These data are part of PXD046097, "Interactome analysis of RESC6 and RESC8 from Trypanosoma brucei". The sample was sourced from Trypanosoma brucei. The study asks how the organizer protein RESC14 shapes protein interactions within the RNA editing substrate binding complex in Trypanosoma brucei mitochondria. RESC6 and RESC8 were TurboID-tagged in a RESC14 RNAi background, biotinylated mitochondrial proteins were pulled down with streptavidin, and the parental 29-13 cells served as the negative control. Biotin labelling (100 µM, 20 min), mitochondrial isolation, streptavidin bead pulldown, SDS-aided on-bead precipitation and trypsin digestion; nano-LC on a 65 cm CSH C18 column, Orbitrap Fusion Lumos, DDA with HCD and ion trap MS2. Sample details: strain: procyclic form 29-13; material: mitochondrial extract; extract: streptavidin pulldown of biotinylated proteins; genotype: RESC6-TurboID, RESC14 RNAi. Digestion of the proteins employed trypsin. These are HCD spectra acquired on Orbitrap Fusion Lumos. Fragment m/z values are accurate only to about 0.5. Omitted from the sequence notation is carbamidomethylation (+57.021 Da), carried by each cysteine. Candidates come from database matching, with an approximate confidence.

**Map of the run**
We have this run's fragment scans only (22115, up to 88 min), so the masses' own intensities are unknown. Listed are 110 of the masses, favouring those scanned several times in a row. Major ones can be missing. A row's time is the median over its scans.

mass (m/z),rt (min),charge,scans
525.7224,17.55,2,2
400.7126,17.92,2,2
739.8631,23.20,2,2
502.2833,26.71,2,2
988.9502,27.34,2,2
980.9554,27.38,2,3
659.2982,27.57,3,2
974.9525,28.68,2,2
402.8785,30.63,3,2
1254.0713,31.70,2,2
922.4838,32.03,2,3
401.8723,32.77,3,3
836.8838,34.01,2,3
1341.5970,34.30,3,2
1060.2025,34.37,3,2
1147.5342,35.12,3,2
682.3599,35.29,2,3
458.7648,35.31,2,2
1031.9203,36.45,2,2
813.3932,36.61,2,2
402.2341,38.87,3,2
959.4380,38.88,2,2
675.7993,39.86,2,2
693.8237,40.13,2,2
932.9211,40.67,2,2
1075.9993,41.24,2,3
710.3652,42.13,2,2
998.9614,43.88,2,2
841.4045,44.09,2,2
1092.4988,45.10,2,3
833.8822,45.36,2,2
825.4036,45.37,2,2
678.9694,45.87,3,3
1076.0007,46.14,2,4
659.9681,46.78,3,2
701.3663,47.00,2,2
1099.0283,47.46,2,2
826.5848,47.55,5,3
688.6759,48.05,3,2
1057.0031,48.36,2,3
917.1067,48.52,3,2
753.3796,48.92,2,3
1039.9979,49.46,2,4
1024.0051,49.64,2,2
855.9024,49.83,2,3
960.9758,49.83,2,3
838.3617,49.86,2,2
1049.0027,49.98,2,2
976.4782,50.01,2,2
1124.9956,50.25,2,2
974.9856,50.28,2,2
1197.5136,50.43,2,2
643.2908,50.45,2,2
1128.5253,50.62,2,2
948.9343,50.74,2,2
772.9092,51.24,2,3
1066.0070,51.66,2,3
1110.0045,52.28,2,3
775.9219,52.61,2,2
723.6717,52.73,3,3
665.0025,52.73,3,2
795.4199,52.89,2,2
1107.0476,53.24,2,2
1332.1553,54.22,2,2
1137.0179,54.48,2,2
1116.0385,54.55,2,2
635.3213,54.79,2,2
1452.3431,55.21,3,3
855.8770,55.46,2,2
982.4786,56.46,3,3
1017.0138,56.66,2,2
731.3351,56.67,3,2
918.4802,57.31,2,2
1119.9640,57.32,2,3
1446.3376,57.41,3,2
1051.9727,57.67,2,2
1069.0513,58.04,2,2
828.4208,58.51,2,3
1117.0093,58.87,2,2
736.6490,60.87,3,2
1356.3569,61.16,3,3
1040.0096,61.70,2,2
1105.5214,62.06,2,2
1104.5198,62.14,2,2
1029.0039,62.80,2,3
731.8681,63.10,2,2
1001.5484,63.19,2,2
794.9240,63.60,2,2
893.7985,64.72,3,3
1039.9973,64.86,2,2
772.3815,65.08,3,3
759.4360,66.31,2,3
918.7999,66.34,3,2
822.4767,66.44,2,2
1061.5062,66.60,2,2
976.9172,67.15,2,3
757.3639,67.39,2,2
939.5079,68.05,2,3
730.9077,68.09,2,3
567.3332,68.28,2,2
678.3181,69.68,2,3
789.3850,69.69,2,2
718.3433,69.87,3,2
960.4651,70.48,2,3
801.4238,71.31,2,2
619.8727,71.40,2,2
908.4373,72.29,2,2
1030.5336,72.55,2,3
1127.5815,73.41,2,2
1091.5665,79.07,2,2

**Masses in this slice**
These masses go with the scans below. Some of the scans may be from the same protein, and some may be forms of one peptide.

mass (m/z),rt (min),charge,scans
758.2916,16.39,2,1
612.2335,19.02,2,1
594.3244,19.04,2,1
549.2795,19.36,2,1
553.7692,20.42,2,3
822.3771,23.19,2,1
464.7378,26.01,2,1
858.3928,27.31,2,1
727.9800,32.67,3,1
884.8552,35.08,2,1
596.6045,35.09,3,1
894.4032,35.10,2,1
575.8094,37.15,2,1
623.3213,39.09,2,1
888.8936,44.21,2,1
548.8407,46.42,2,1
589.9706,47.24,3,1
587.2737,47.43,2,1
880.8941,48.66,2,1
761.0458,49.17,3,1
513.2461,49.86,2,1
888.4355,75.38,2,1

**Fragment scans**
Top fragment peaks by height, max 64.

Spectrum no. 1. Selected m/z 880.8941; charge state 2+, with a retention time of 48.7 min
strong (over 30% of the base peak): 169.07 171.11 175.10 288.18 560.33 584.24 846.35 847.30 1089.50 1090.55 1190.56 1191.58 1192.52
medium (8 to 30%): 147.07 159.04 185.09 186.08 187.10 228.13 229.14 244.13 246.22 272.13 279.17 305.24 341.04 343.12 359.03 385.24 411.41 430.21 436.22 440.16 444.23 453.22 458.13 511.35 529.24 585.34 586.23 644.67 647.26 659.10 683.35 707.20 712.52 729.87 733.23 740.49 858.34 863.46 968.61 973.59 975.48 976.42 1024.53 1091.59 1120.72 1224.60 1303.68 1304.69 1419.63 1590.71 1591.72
Candidate: VAGDDLTNEYVMYDR (prob. 0.99)
Ions assigned:
b2: 171.11
y1: 175.10
b3: 228.13
y2-H2O: 272.13
b4: 343.12
a5: 430.21
y3-NH3: 436.22
b5-H2O: 440.16
y3: 453.22
b5: 458.13
y4: 584.24
y4 isotope: 585.34
y5: 683.35
y6: 846.35
y7: 975.48
y7 isotope: 976.42
y8: 1089.50
y8 isotope: 1090.55
y9: 1190.56
y9 isotope: 1191.58
y10: 1303.68
y10 isotope: 1304.69
y13: 1590.71
y13 isotope: 1591.72

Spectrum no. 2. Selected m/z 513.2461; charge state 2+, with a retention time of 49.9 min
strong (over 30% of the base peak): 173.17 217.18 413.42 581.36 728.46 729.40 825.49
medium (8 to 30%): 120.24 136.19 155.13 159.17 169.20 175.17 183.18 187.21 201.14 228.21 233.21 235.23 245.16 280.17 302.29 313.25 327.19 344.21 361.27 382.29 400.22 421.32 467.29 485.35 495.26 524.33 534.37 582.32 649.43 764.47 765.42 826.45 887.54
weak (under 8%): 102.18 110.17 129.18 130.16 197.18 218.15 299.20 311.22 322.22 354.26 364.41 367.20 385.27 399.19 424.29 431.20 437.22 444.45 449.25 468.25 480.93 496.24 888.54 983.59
Candidate: EAPFGYWR (prob. 0.99)
Ions assigned:
a1: 102.18
immonium F: 120.24
immonium Y: 136.19
immonium W: 159.17
a2: 173.17
y1: 175.17
b2-H2O: 183.18
b2: 201.14
b3-H2O: 280.17
y2-NH3: 344.21
y2: 361.27
y6++: 413.42
y3: 524.33
y4: 581.36
y4 isotope: 582.32
y5: 728.46
y5 isotope: 729.40
y6: 825.49
y6 isotope: 826.45

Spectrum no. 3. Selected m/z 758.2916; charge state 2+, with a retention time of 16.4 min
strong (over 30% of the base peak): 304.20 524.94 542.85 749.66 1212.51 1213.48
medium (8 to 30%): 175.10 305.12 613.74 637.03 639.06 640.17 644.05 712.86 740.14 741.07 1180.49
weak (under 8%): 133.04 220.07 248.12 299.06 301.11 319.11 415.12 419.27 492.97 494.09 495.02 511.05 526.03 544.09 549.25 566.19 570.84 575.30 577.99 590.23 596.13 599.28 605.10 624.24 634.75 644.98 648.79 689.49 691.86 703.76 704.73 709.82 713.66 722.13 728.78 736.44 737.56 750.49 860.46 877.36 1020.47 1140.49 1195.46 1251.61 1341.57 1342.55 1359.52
Candidate: CSACCSTNRDER (prob. 0.99)
Ions assigned:
a1: 133.04
y1: 175.10
a2: 220.07
b2: 248.12
b3-H2O: 301.11
y2: 304.20
b3: 319.11
y3: 419.27
y4: 575.30
y9++: 599.28
y10++: 634.75
b5: 639.06
y5: 689.49
parent-H2O++: 749.66
y7-NH3: 860.46
y7: 877.36
y8-NH3: 1020.47
y9-NH3: 1180.49
b10-NH3: 1195.46
b10: 1212.51
b10 isotope: 1213.48
b11: 1341.57
b11 isotope: 1342.55

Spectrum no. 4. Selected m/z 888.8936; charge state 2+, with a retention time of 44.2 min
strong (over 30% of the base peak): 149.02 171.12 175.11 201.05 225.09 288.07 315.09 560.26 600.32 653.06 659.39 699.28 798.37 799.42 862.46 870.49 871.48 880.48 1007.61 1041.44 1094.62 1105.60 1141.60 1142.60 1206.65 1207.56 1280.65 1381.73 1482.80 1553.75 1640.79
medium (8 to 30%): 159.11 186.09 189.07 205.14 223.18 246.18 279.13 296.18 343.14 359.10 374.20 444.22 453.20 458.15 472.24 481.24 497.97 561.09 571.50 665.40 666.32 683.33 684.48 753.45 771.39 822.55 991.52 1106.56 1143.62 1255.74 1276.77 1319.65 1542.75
Relative to scan 1, the neutral mass is about 16.00 Da heavier. Shared peaks include scan 1's b2, b4, b5, y1 and y3. Moved by the same mass: scan 1's y4 to 600.32, y5 to 699.28, y6 to 862.46, y7 to 991.52, y8 to 1105.60.
Candidate: VAGDDLTNEYVM(+15.99)YDR (prob. 0.99)
Ions assigned:
b2: 171.12
y1: 175.11
b4: 343.14
y3: 453.20
b5: 458.15
b6: 571.50
y4: 600.32
y5: 699.28
y6: 862.46
y7: 991.52
y8: 1105.60
y8 isotope: 1106.56
y9: 1206.65
y9 isotope: 1207.56
y10: 1319.65

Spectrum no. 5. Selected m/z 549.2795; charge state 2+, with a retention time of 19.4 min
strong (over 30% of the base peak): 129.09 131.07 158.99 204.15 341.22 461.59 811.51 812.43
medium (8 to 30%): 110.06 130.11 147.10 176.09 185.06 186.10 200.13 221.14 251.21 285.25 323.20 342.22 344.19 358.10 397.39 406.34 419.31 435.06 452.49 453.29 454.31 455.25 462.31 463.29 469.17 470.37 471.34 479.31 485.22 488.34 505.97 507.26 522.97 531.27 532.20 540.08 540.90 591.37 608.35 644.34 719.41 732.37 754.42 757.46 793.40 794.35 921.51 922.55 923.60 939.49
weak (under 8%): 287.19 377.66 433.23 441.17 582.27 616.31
Candidate: SAQGYHLHGK (prob. 0.99)
Ions assigned:
immonium H: 110.06
y1-H2O: 129.09
a2: 131.07
y1: 147.10
b2: 158.99
y2-H2O: 186.10
y2: 204.15
b3: 287.19
y3-H2O: 323.20
y3: 341.22
b4: 344.19
y6++: 377.66
y7++: 406.34
y4: 454.31
y4 isotope: 455.25
y8++: 470.37
y9++: 505.97
b5: 507.26
y5: 591.37
a6: 616.31
b6: 644.34
y6: 754.42
b7: 757.46
y7: 811.51
y7 isotope: 812.43
y8: 939.49

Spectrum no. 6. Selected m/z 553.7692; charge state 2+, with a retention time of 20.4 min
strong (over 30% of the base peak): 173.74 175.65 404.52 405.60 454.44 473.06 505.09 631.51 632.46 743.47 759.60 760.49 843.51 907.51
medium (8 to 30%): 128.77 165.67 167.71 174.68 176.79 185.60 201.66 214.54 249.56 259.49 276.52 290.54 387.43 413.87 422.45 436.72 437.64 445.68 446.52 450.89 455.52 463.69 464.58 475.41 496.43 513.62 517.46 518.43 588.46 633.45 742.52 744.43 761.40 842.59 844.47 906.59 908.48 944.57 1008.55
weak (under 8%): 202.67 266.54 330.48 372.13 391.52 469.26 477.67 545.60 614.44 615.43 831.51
Candidate: VTM(+15.99)QNLNDR (prob. 0.90)
Ions assigned:
y4++: 259.49
y2: 290.54
b3-H2O: 330.48
y3-NH3: 387.43
y3: 404.52
y4: 517.46
y5-NH3: 614.44
y5: 631.51
y6-NH3: 742.52
y6: 759.60
y7: 906.59

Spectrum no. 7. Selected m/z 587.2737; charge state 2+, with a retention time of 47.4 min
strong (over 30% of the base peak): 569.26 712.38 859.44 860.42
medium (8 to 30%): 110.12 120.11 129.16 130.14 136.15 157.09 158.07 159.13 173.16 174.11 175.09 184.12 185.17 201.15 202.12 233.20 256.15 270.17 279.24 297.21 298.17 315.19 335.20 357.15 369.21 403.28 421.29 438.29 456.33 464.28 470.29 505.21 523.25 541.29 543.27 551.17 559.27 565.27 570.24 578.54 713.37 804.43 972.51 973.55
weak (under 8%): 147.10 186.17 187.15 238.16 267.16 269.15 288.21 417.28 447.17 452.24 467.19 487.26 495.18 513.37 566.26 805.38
Candidate: NSIFFTECR (prob. 0.99)
Ions assigned:
immonium F: 120.11
y1-H2O: 157.09
a2: 174.11
b2-H2O: 184.12
b2-NH3: 185.17
b2: 202.12
b3-H2O: 297.21
b3: 315.19
y2: 335.20
y3-NH3: 447.17
y3: 464.28
y4: 565.27
y4 isotope: 566.26
parent-H2O++: 578.54
y5: 712.38
y5 isotope: 713.37
y6: 859.44
y6 isotope: 860.42
y7: 972.51
y7 isotope: 973.55

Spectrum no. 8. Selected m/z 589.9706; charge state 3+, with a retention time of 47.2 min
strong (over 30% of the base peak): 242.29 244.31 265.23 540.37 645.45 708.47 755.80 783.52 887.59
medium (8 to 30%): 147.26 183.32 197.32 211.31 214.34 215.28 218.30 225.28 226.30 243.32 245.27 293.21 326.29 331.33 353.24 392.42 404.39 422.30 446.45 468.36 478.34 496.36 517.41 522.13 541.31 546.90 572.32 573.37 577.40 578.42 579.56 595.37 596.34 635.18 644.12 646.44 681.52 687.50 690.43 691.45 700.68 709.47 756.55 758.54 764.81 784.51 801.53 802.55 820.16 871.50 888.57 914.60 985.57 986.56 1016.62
Candidate: EGAHTVLYNPIDVDPK (prob. 0.99)
Ions assigned:
y1: 147.26
y2: 244.31
y7++: 392.42
b5: 496.36
y5: 573.37
b6-H2O: 577.40
b6-H2O isotope: 578.42
b6: 595.37
b6 isotope: 596.34
y12++: 687.50
b7-H2O: 690.43
b7: 708.47
b7 isotope: 709.47
y13++: 755.80
y7: 783.52
y7 isotope: 784.51
y15++: 820.16
b8: 871.50
b9: 985.57
b9 isotope: 986.56

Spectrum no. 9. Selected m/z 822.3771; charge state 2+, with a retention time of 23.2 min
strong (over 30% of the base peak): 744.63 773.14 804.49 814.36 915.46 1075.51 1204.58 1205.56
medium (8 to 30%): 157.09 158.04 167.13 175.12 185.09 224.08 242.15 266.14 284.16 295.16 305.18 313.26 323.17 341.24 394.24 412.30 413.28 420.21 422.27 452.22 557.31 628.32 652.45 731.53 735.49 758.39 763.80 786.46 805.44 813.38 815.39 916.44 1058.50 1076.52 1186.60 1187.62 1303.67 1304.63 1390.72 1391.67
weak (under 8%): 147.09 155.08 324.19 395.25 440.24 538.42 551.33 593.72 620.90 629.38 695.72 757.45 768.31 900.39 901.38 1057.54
Candidate: VGPSVECTGEAHDGTK (prob. 0.90)
Ions assigned:
y1: 147.09
b2: 157.09
y3: 305.18
a4: 313.26
b4-H2O: 323.17
b4: 341.24
a5: 412.30
y4: 420.21
b5-H2O: 422.27
b5: 440.24
y10++: 538.42
b6-H2O: 551.33
y5: 557.31
y11-H2O++: 593.72
y6: 628.32
y6 isotope: 629.38
y12++: 652.45
y13++: 695.72
y14-H2O++: 735.49
y14++: 744.63
y7: 757.45
y15++: 773.14
parent-H2O++: 813.38
y8: 814.36
y8 isotope: 815.39
y9: 915.46
y9 isotope: 916.44
y10-H2O: 1057.54
y10-NH3: 1058.50
y10: 1075.51
y10 isotope: 1076.52
y11-H2O: 1186.60
y11-H2O isotope: 1187.62
y11: 1204.58
y11 isotope: 1205.56
y12: 1303.67
y12 isotope: 1304.63
y13: 1390.72
y13 isotope: 1391.67

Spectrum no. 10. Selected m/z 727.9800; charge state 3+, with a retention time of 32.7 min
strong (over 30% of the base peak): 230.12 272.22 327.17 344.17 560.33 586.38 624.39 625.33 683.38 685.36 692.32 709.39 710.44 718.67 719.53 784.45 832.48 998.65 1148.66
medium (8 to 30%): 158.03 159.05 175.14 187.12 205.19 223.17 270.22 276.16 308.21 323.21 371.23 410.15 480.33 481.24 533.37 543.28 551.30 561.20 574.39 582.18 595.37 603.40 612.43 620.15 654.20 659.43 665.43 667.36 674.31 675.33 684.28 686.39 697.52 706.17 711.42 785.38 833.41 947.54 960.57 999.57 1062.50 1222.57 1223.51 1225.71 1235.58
Candidate: RNEADVFQCDYCGSAHPR (prob. 0.99)
Ions assigned:
y1: 175.14
y3++: 205.19
y2: 272.22
y4: 480.33
b5: 586.38
y6: 624.39
b6: 685.36
b6 isotope: 686.39
y7: 784.45
y7 isotope: 785.38
b7: 832.48
b7 isotope: 833.41
b8: 960.57
y9: 1062.50
y10: 1222.57
y10 isotope: 1223.51
b10: 1235.58

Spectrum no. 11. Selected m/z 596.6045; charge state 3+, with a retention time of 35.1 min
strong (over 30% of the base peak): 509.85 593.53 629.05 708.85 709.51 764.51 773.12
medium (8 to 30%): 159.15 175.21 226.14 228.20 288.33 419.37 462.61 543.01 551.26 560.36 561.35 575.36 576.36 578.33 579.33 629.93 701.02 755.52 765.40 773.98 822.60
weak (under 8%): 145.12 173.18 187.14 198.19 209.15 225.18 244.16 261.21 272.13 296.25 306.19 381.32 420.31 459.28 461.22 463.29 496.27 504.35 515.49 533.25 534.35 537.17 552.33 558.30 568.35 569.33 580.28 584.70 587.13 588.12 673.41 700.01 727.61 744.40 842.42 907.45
Candidate: GSVQCATCYADRPFR (prob. 0.99)
Ions assigned:
b2: 145.12
y1: 175.21
b3-H2O: 226.14
b3: 244.16
y4++: 288.33
y3: 419.37
y3 isotope: 420.31
y8++: 543.01
y4: 575.36
y4 isotope: 576.36
y9++: 593.53
y10++: 629.05
y5-NH3: 673.41
y11++: 708.85
y12++: 773.12
y13++: 822.60

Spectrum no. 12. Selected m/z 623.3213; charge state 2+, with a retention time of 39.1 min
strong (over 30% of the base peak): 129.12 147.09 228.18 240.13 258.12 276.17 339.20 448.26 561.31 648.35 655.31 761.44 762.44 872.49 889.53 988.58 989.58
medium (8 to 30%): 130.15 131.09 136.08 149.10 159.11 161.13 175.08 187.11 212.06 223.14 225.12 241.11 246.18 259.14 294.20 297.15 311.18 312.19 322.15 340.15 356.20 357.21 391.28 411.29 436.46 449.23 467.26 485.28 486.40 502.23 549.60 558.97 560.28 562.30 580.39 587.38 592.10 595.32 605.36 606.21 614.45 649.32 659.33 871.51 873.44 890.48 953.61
Candidate: EQVQLSLGDEK (prob. 0.99)
Ions assigned:
y1-H2O: 129.12
y1: 147.09
b2-H2O: 240.13
b2: 258.12
y2: 276.17
b3-H2O: 339.20
b3: 357.21
y3: 391.28
y4: 448.26
y4 isotope: 449.23
b4-H2O: 467.26
b4: 485.28
y10++: 558.97
y5: 561.31
y5 isotope: 562.30
b5-H2O: 580.39
parent-H2O++: 614.45
y6: 648.35
y6 isotope: 649.32
y7: 761.44
y7 isotope: 762.44
y8-H2O: 871.51
y8: 889.53
y8 isotope: 890.48
y9: 988.58
y9 isotope: 989.58

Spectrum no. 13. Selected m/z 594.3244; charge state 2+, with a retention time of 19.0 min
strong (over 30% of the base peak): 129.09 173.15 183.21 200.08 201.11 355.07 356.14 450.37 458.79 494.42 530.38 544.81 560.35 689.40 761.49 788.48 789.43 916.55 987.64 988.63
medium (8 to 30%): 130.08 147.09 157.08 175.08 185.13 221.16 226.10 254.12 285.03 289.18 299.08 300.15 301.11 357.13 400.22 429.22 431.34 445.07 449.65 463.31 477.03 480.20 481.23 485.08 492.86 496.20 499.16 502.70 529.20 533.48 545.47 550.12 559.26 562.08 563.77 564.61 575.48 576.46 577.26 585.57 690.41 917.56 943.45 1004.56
Candidate: VTAQVEEQKR (prob. 0.99)
Ions assigned:
y1-H2O: 157.08
a2: 173.15
y1: 175.08
b2-H2O: 183.21
b2: 201.11
b3-H2O: 254.12
b4: 400.22
y3: 431.34
y7++: 458.79
b5-H2O: 481.23
y8++: 494.42
y9++: 544.81
y4: 560.35
parent-H2O++: 585.57
y5: 689.40
y5 isotope: 690.41
y6: 788.48
y6 isotope: 789.43
y7: 916.55
y7 isotope: 917.56
y8: 987.64
y8 isotope: 988.63

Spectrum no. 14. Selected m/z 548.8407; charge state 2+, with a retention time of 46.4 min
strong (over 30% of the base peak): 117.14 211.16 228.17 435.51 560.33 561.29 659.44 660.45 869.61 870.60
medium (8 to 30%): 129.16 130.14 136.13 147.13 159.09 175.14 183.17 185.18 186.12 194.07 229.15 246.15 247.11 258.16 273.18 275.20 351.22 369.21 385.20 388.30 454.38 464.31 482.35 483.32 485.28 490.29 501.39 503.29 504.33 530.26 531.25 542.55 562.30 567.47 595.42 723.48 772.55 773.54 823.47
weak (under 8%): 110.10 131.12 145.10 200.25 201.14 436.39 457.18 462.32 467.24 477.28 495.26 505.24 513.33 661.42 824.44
Candidate: VQPLGTLIQK (prob. 0.99)
Ions assigned:
y1-H2O: 129.16
y1-NH3: 130.14
y1: 147.13
a2: 200.25
b2-NH3: 211.16
b2: 228.17
y2-NH3: 258.16
y2: 275.20
y3: 388.30
y8++: 435.51
a5: 467.24
b5-H2O: 477.28
b5: 495.26
y4: 501.39
y6: 659.44
y7: 772.55
y7 isotope: 773.54
y8: 869.61
y8 isotope: 870.60

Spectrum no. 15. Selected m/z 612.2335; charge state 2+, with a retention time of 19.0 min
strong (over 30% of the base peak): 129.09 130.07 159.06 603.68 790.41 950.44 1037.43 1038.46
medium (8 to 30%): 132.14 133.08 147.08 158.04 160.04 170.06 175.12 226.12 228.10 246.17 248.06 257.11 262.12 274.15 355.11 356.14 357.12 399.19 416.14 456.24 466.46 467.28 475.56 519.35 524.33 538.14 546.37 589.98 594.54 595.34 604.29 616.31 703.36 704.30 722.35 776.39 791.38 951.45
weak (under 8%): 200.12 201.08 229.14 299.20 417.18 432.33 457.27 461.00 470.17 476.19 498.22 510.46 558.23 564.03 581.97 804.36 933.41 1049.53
Candidate: WSCSSCGHDK (prob. 0.99)
Ions assigned:
y1-H2O: 129.09
y1: 147.08
a2: 246.17
y2: 262.12
b2: 274.15
y3: 399.19
b3-H2O: 416.14
y4: 456.24
y4 isotope: 457.27
y9++: 519.35
parent-H2O++: 603.68
y5: 616.31
y6: 703.36
y6 isotope: 704.30
y7: 790.41
y7 isotope: 791.38
y8-NH3: 933.41
y8: 950.44
y8 isotope: 951.45
y9: 1037.43
y9 isotope: 1038.46

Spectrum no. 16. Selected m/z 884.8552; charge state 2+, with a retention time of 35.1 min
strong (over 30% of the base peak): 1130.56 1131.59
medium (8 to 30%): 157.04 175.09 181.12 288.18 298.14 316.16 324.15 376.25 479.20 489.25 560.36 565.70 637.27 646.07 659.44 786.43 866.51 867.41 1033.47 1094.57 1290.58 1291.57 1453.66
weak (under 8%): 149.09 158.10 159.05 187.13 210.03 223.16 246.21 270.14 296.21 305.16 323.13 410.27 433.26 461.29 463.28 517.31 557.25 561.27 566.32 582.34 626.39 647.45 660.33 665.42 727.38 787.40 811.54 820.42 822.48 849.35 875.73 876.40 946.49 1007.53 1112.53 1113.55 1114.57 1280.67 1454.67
Candidate: EWYCPSCCHINSR (prob. 0.99)
Ions assigned:
y1: 175.09
a2: 288.18
b2-H2O: 298.14
b2: 316.16
y3: 376.25
b3-H2O: 461.29
b3: 479.20
y4: 489.25
y8++: 517.31
y9++: 565.70
y5: 626.39
y10++: 646.07
y11++: 727.38
y6: 786.43
y6 isotope: 787.40
y12++: 820.42
y7: 946.49
y8: 1033.47
y9-H2O: 1112.53
y9-NH3: 1113.55
y9-NH3 isotope: 1114.57
y9: 1130.56
y9 isotope: 1131.59
y10: 1290.58
y10 isotope: 1291.57
y11: 1453.66
y11 isotope: 1454.67

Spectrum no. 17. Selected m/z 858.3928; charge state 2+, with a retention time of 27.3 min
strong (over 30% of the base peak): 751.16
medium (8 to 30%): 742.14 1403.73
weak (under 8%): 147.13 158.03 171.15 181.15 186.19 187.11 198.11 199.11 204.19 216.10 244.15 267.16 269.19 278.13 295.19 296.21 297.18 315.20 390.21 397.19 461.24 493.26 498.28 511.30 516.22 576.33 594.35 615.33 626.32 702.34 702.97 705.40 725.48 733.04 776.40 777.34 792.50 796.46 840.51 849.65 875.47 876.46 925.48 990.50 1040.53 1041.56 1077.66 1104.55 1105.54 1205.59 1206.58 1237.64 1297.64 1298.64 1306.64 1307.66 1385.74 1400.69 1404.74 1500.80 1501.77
Candidate: GGTPPTTNDVAEDAGEGK (prob. 0.99)
Ions assigned:
y1: 147.13
y2: 204.19
b4-H2O: 295.19
b4-NH3: 296.21
y4: 390.21
y5: 461.24
y6: 576.33
y14++: 702.34
y7: 705.40
y15-H2O++: 742.14
y15++: 751.16
y8: 776.40
y8 isotope: 777.34
y16-H2O++: 792.50
y9: 875.47
y9 isotope: 876.46
y10: 990.50
y11: 1104.55
y11 isotope: 1105.54
y12: 1205.59
y12 isotope: 1206.58
b13-H2O: 1237.64
y13: 1306.64
y13 isotope: 1307.66
y14: 1403.73
y14 isotope: 1404.74
y15: 1500.80
y15 isotope: 1501.77

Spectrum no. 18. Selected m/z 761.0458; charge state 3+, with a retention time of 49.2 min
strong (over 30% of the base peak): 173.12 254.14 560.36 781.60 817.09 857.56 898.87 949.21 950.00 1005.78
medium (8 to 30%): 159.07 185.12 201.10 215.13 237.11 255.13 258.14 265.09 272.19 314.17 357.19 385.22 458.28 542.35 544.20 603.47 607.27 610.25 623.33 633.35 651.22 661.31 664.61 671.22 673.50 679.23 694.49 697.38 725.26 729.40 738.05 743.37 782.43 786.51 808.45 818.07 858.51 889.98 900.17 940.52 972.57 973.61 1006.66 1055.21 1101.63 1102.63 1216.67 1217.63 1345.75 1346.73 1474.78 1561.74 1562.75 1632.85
Candidate: ATVLTYASEEDEDALLREQK (prob. 0.99)
Ions assigned:
b2: 173.12
b3-H2O: 254.14
y2-NH3: 258.14
b3: 272.19
b4: 385.22
y4-H2O: 542.35
y4: 560.36
y5 or y11++: 673.50
y12++: 738.05
y13++: 781.60
y6: 786.51
y14++: 817.09
y7: 857.56
y7 isotope: 858.51
y15++: 898.87
y16++: 949.21
y8: 972.57
y17++: 1005.78
y18++: 1055.21
y9: 1101.63
y10: 1216.67
y10 isotope: 1217.63
y11: 1345.75
y12: 1474.78
y13: 1561.74
y13 isotope: 1562.75
y14: 1632.85

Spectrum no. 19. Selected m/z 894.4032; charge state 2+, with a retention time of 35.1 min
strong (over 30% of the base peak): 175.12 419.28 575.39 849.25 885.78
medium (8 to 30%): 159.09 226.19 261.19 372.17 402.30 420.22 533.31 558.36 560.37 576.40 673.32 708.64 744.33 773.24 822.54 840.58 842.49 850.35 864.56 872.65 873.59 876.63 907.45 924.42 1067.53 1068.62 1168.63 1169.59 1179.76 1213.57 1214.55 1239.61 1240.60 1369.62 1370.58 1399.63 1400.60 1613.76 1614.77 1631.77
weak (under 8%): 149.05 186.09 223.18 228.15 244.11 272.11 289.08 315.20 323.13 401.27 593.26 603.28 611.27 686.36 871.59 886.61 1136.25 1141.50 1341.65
The same neutral mass as scan 11, in a different charge state and at about the same time. Shared peaks include that scan's b3, y1, y3, y4, y9++ and y13++.
Candidate: GSVQCATCYADRPFR (prob. 0.99)
Ions assigned:
y1: 175.12
b3-H2O: 226.19
b3: 244.11
b4: 372.17
y3-H2O: 401.27
y3-NH3: 402.30
y3: 419.28
y3 isotope: 420.22
y4-NH3: 558.36
y4: 575.39
y4 isotope: 576.40
y9++: 593.26
b6: 603.28
y5-NH3: 673.32
b7-H2O: 686.36
y6-NH3: 744.33
y13++: 822.54
parent-H2O++: 885.78
y7-NH3: 907.45
y7: 924.42
y8-NH3: 1067.53
y8-NH3 isotope: 1068.62
y9-NH3: 1168.63
y9-NH3 isotope: 1169.59
b11: 1213.57
b11 isotope: 1214.55
y10-NH3: 1239.61
y10-NH3 isotope: 1240.60
a12: 1341.65
b12: 1369.62
b12 isotope: 1370.58
y11-NH3: 1399.63
y11-NH3 isotope: 1400.60
b14: 1613.76
b14 isotope: 1614.77

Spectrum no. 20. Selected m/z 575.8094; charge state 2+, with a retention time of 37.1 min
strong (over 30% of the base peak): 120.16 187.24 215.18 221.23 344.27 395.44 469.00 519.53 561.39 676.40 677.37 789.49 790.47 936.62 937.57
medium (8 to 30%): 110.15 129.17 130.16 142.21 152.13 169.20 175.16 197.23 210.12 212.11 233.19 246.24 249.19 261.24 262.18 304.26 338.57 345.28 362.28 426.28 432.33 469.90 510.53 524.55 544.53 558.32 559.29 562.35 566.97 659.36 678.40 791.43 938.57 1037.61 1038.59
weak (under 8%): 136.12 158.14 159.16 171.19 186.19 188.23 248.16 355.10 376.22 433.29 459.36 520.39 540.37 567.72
Candidate: LTFLDEKER (prob. 0.99)
Ions assigned:
immonium F: 120.16
y1-NH3: 158.14
y1: 175.16
a2: 187.24
b2-H2O: 197.23
b2: 215.18
y2: 304.26
b3-H2O: 344.27
b3: 362.28
y6++: 395.44
y3: 432.33
y3 isotope: 433.29
y7++: 469.00
y8++: 519.53
y4: 561.39
y4 isotope: 562.35
parent-H2O++: 566.97
y5-NH3: 659.36
y5: 676.40
y5 isotope: 677.37
y6: 789.49
y6 isotope: 790.47
y7: 936.62
y7 isotope: 937.57
y8: 1037.61
y8 isotope: 1038.59

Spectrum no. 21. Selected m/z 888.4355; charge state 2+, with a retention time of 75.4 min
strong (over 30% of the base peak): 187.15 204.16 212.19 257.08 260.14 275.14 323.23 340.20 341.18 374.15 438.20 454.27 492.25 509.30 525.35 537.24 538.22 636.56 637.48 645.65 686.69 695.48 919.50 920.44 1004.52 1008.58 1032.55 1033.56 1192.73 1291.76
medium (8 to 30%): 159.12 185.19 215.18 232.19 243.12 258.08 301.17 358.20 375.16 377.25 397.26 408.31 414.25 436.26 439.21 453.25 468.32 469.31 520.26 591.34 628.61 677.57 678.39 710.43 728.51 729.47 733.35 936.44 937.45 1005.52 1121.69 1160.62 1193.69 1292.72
Candidate: no confident match

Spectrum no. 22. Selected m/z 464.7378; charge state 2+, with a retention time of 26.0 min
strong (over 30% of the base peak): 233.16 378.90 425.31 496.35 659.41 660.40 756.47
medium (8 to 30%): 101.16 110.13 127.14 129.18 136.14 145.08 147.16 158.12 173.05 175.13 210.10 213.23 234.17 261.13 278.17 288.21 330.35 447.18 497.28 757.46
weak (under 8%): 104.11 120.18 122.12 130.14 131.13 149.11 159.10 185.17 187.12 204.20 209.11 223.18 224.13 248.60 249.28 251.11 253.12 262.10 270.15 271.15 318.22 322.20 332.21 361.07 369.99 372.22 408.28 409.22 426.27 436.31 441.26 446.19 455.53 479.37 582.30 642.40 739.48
Candidate: GDPYAHLR (prob. 0.99)
Ions assigned:
immonium H: 110.13
immonium Y: 136.14
a2: 145.08
y1-NH3: 158.12
b2: 173.05
y1: 175.13
b3: 270.15
y2: 288.21
y5++: 330.35
y6++: 378.90
y3-NH3: 408.28
y3: 425.31
y3 isotope: 426.27
y7++: 436.31
y4-NH3: 479.37
y4: 496.35
y4 isotope: 497.28
y5-NH3: 642.40
y5: 659.41
y5 isotope: 660.40
y6-NH3: 739.48
y6: 756.47
y6 isotope: 757.46

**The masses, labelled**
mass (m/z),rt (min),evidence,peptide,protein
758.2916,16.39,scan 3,CSACCSTNRDER,RanBP2-type domain-containing protein (Q38B22)
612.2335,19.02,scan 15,WSCSSCGHDK,RanBP2-type domain-containing protein (Q38B22)
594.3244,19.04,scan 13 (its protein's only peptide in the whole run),VTAQVEEQKR,Tb07.5F10.440 (rests on one peptide)
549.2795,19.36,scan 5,SAQGYHLHGK,Mitochondrial RNA binding protein 1 (Q386Y3)
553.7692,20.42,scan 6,VTM(+15.99)QNLNDR,"KRT10 of Homo sapiens (or a close relative), a contaminant"
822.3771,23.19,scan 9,VGPSVECTGEAHDGTK,RanBP2-type domain-containing protein (Q38B22)
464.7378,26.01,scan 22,GDPYAHLR,Uncharacterized protein (Q585A6)
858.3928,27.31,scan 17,GGTPPTTNDVAEDAGEGK,RanBP2-type domain-containing protein (Q38B22)
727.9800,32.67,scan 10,RNEADVFQCDYCGSAHPR,RanBP2-type domain-containing protein (Q38B22)
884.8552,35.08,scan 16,EWYCPSCCHINSR,RanBP2-type domain-containing protein (Q38B22)
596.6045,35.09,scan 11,GSVQCATCYADRPFR,RanBP2-type domain-containing protein (Q38B22)
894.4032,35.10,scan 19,GSVQCATCYADRPFR,RanBP2-type domain-containing protein (Q38B22)
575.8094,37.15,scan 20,LTFLDEKER,RanBP2-type domain-containing protein (Q38B22)
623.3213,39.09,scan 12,EQVQLSLGDEK,RanBP2-type domain-containing protein (Q38B22)
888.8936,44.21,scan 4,VAGDDLTNEYVM(+15.99)YDR,Uncharacterized protein (Q38F77)
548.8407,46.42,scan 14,VQPLGTLIQK,Uncharacterized protein (Q38F77)
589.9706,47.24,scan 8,EGAHTVLYNPIDVDPK,Uncharacterized protein (Q38F77)
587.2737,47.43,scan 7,NSIFFTECR,RanBP2-type domain-containing protein (Q38B22)
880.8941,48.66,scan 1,VAGDDLTNEYVMYDR,Uncharacterized protein (Q38F77)
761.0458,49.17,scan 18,ATVLTYASEEDEDALLREQK,Uncharacterized protein (Q38F77)
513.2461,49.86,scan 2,EAPFGYWR,RanBP2-type domain-containing protein (Q38B22)
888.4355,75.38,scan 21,no label,-

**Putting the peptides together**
- Scans 1, 4, 8, 14 and 18: 4 peptides of Uncharacterized protein (Tb09.160.3260, Q38F77). These scans cover residues 118-137, 206-221, 357-366 and 377-391 of its 495 residues.
- Scans 2, 3, 7, 9, 10, 11, 12, 15, 16, 17, 19 and 20: 11 peptides of RanBP2-type domain-containing protein (Tb10.70.1120, Q38B22). These scans cover residues 230-276, 355-388, 399-409, 563-582, 606-623 and 795-803 of its 1003 residues.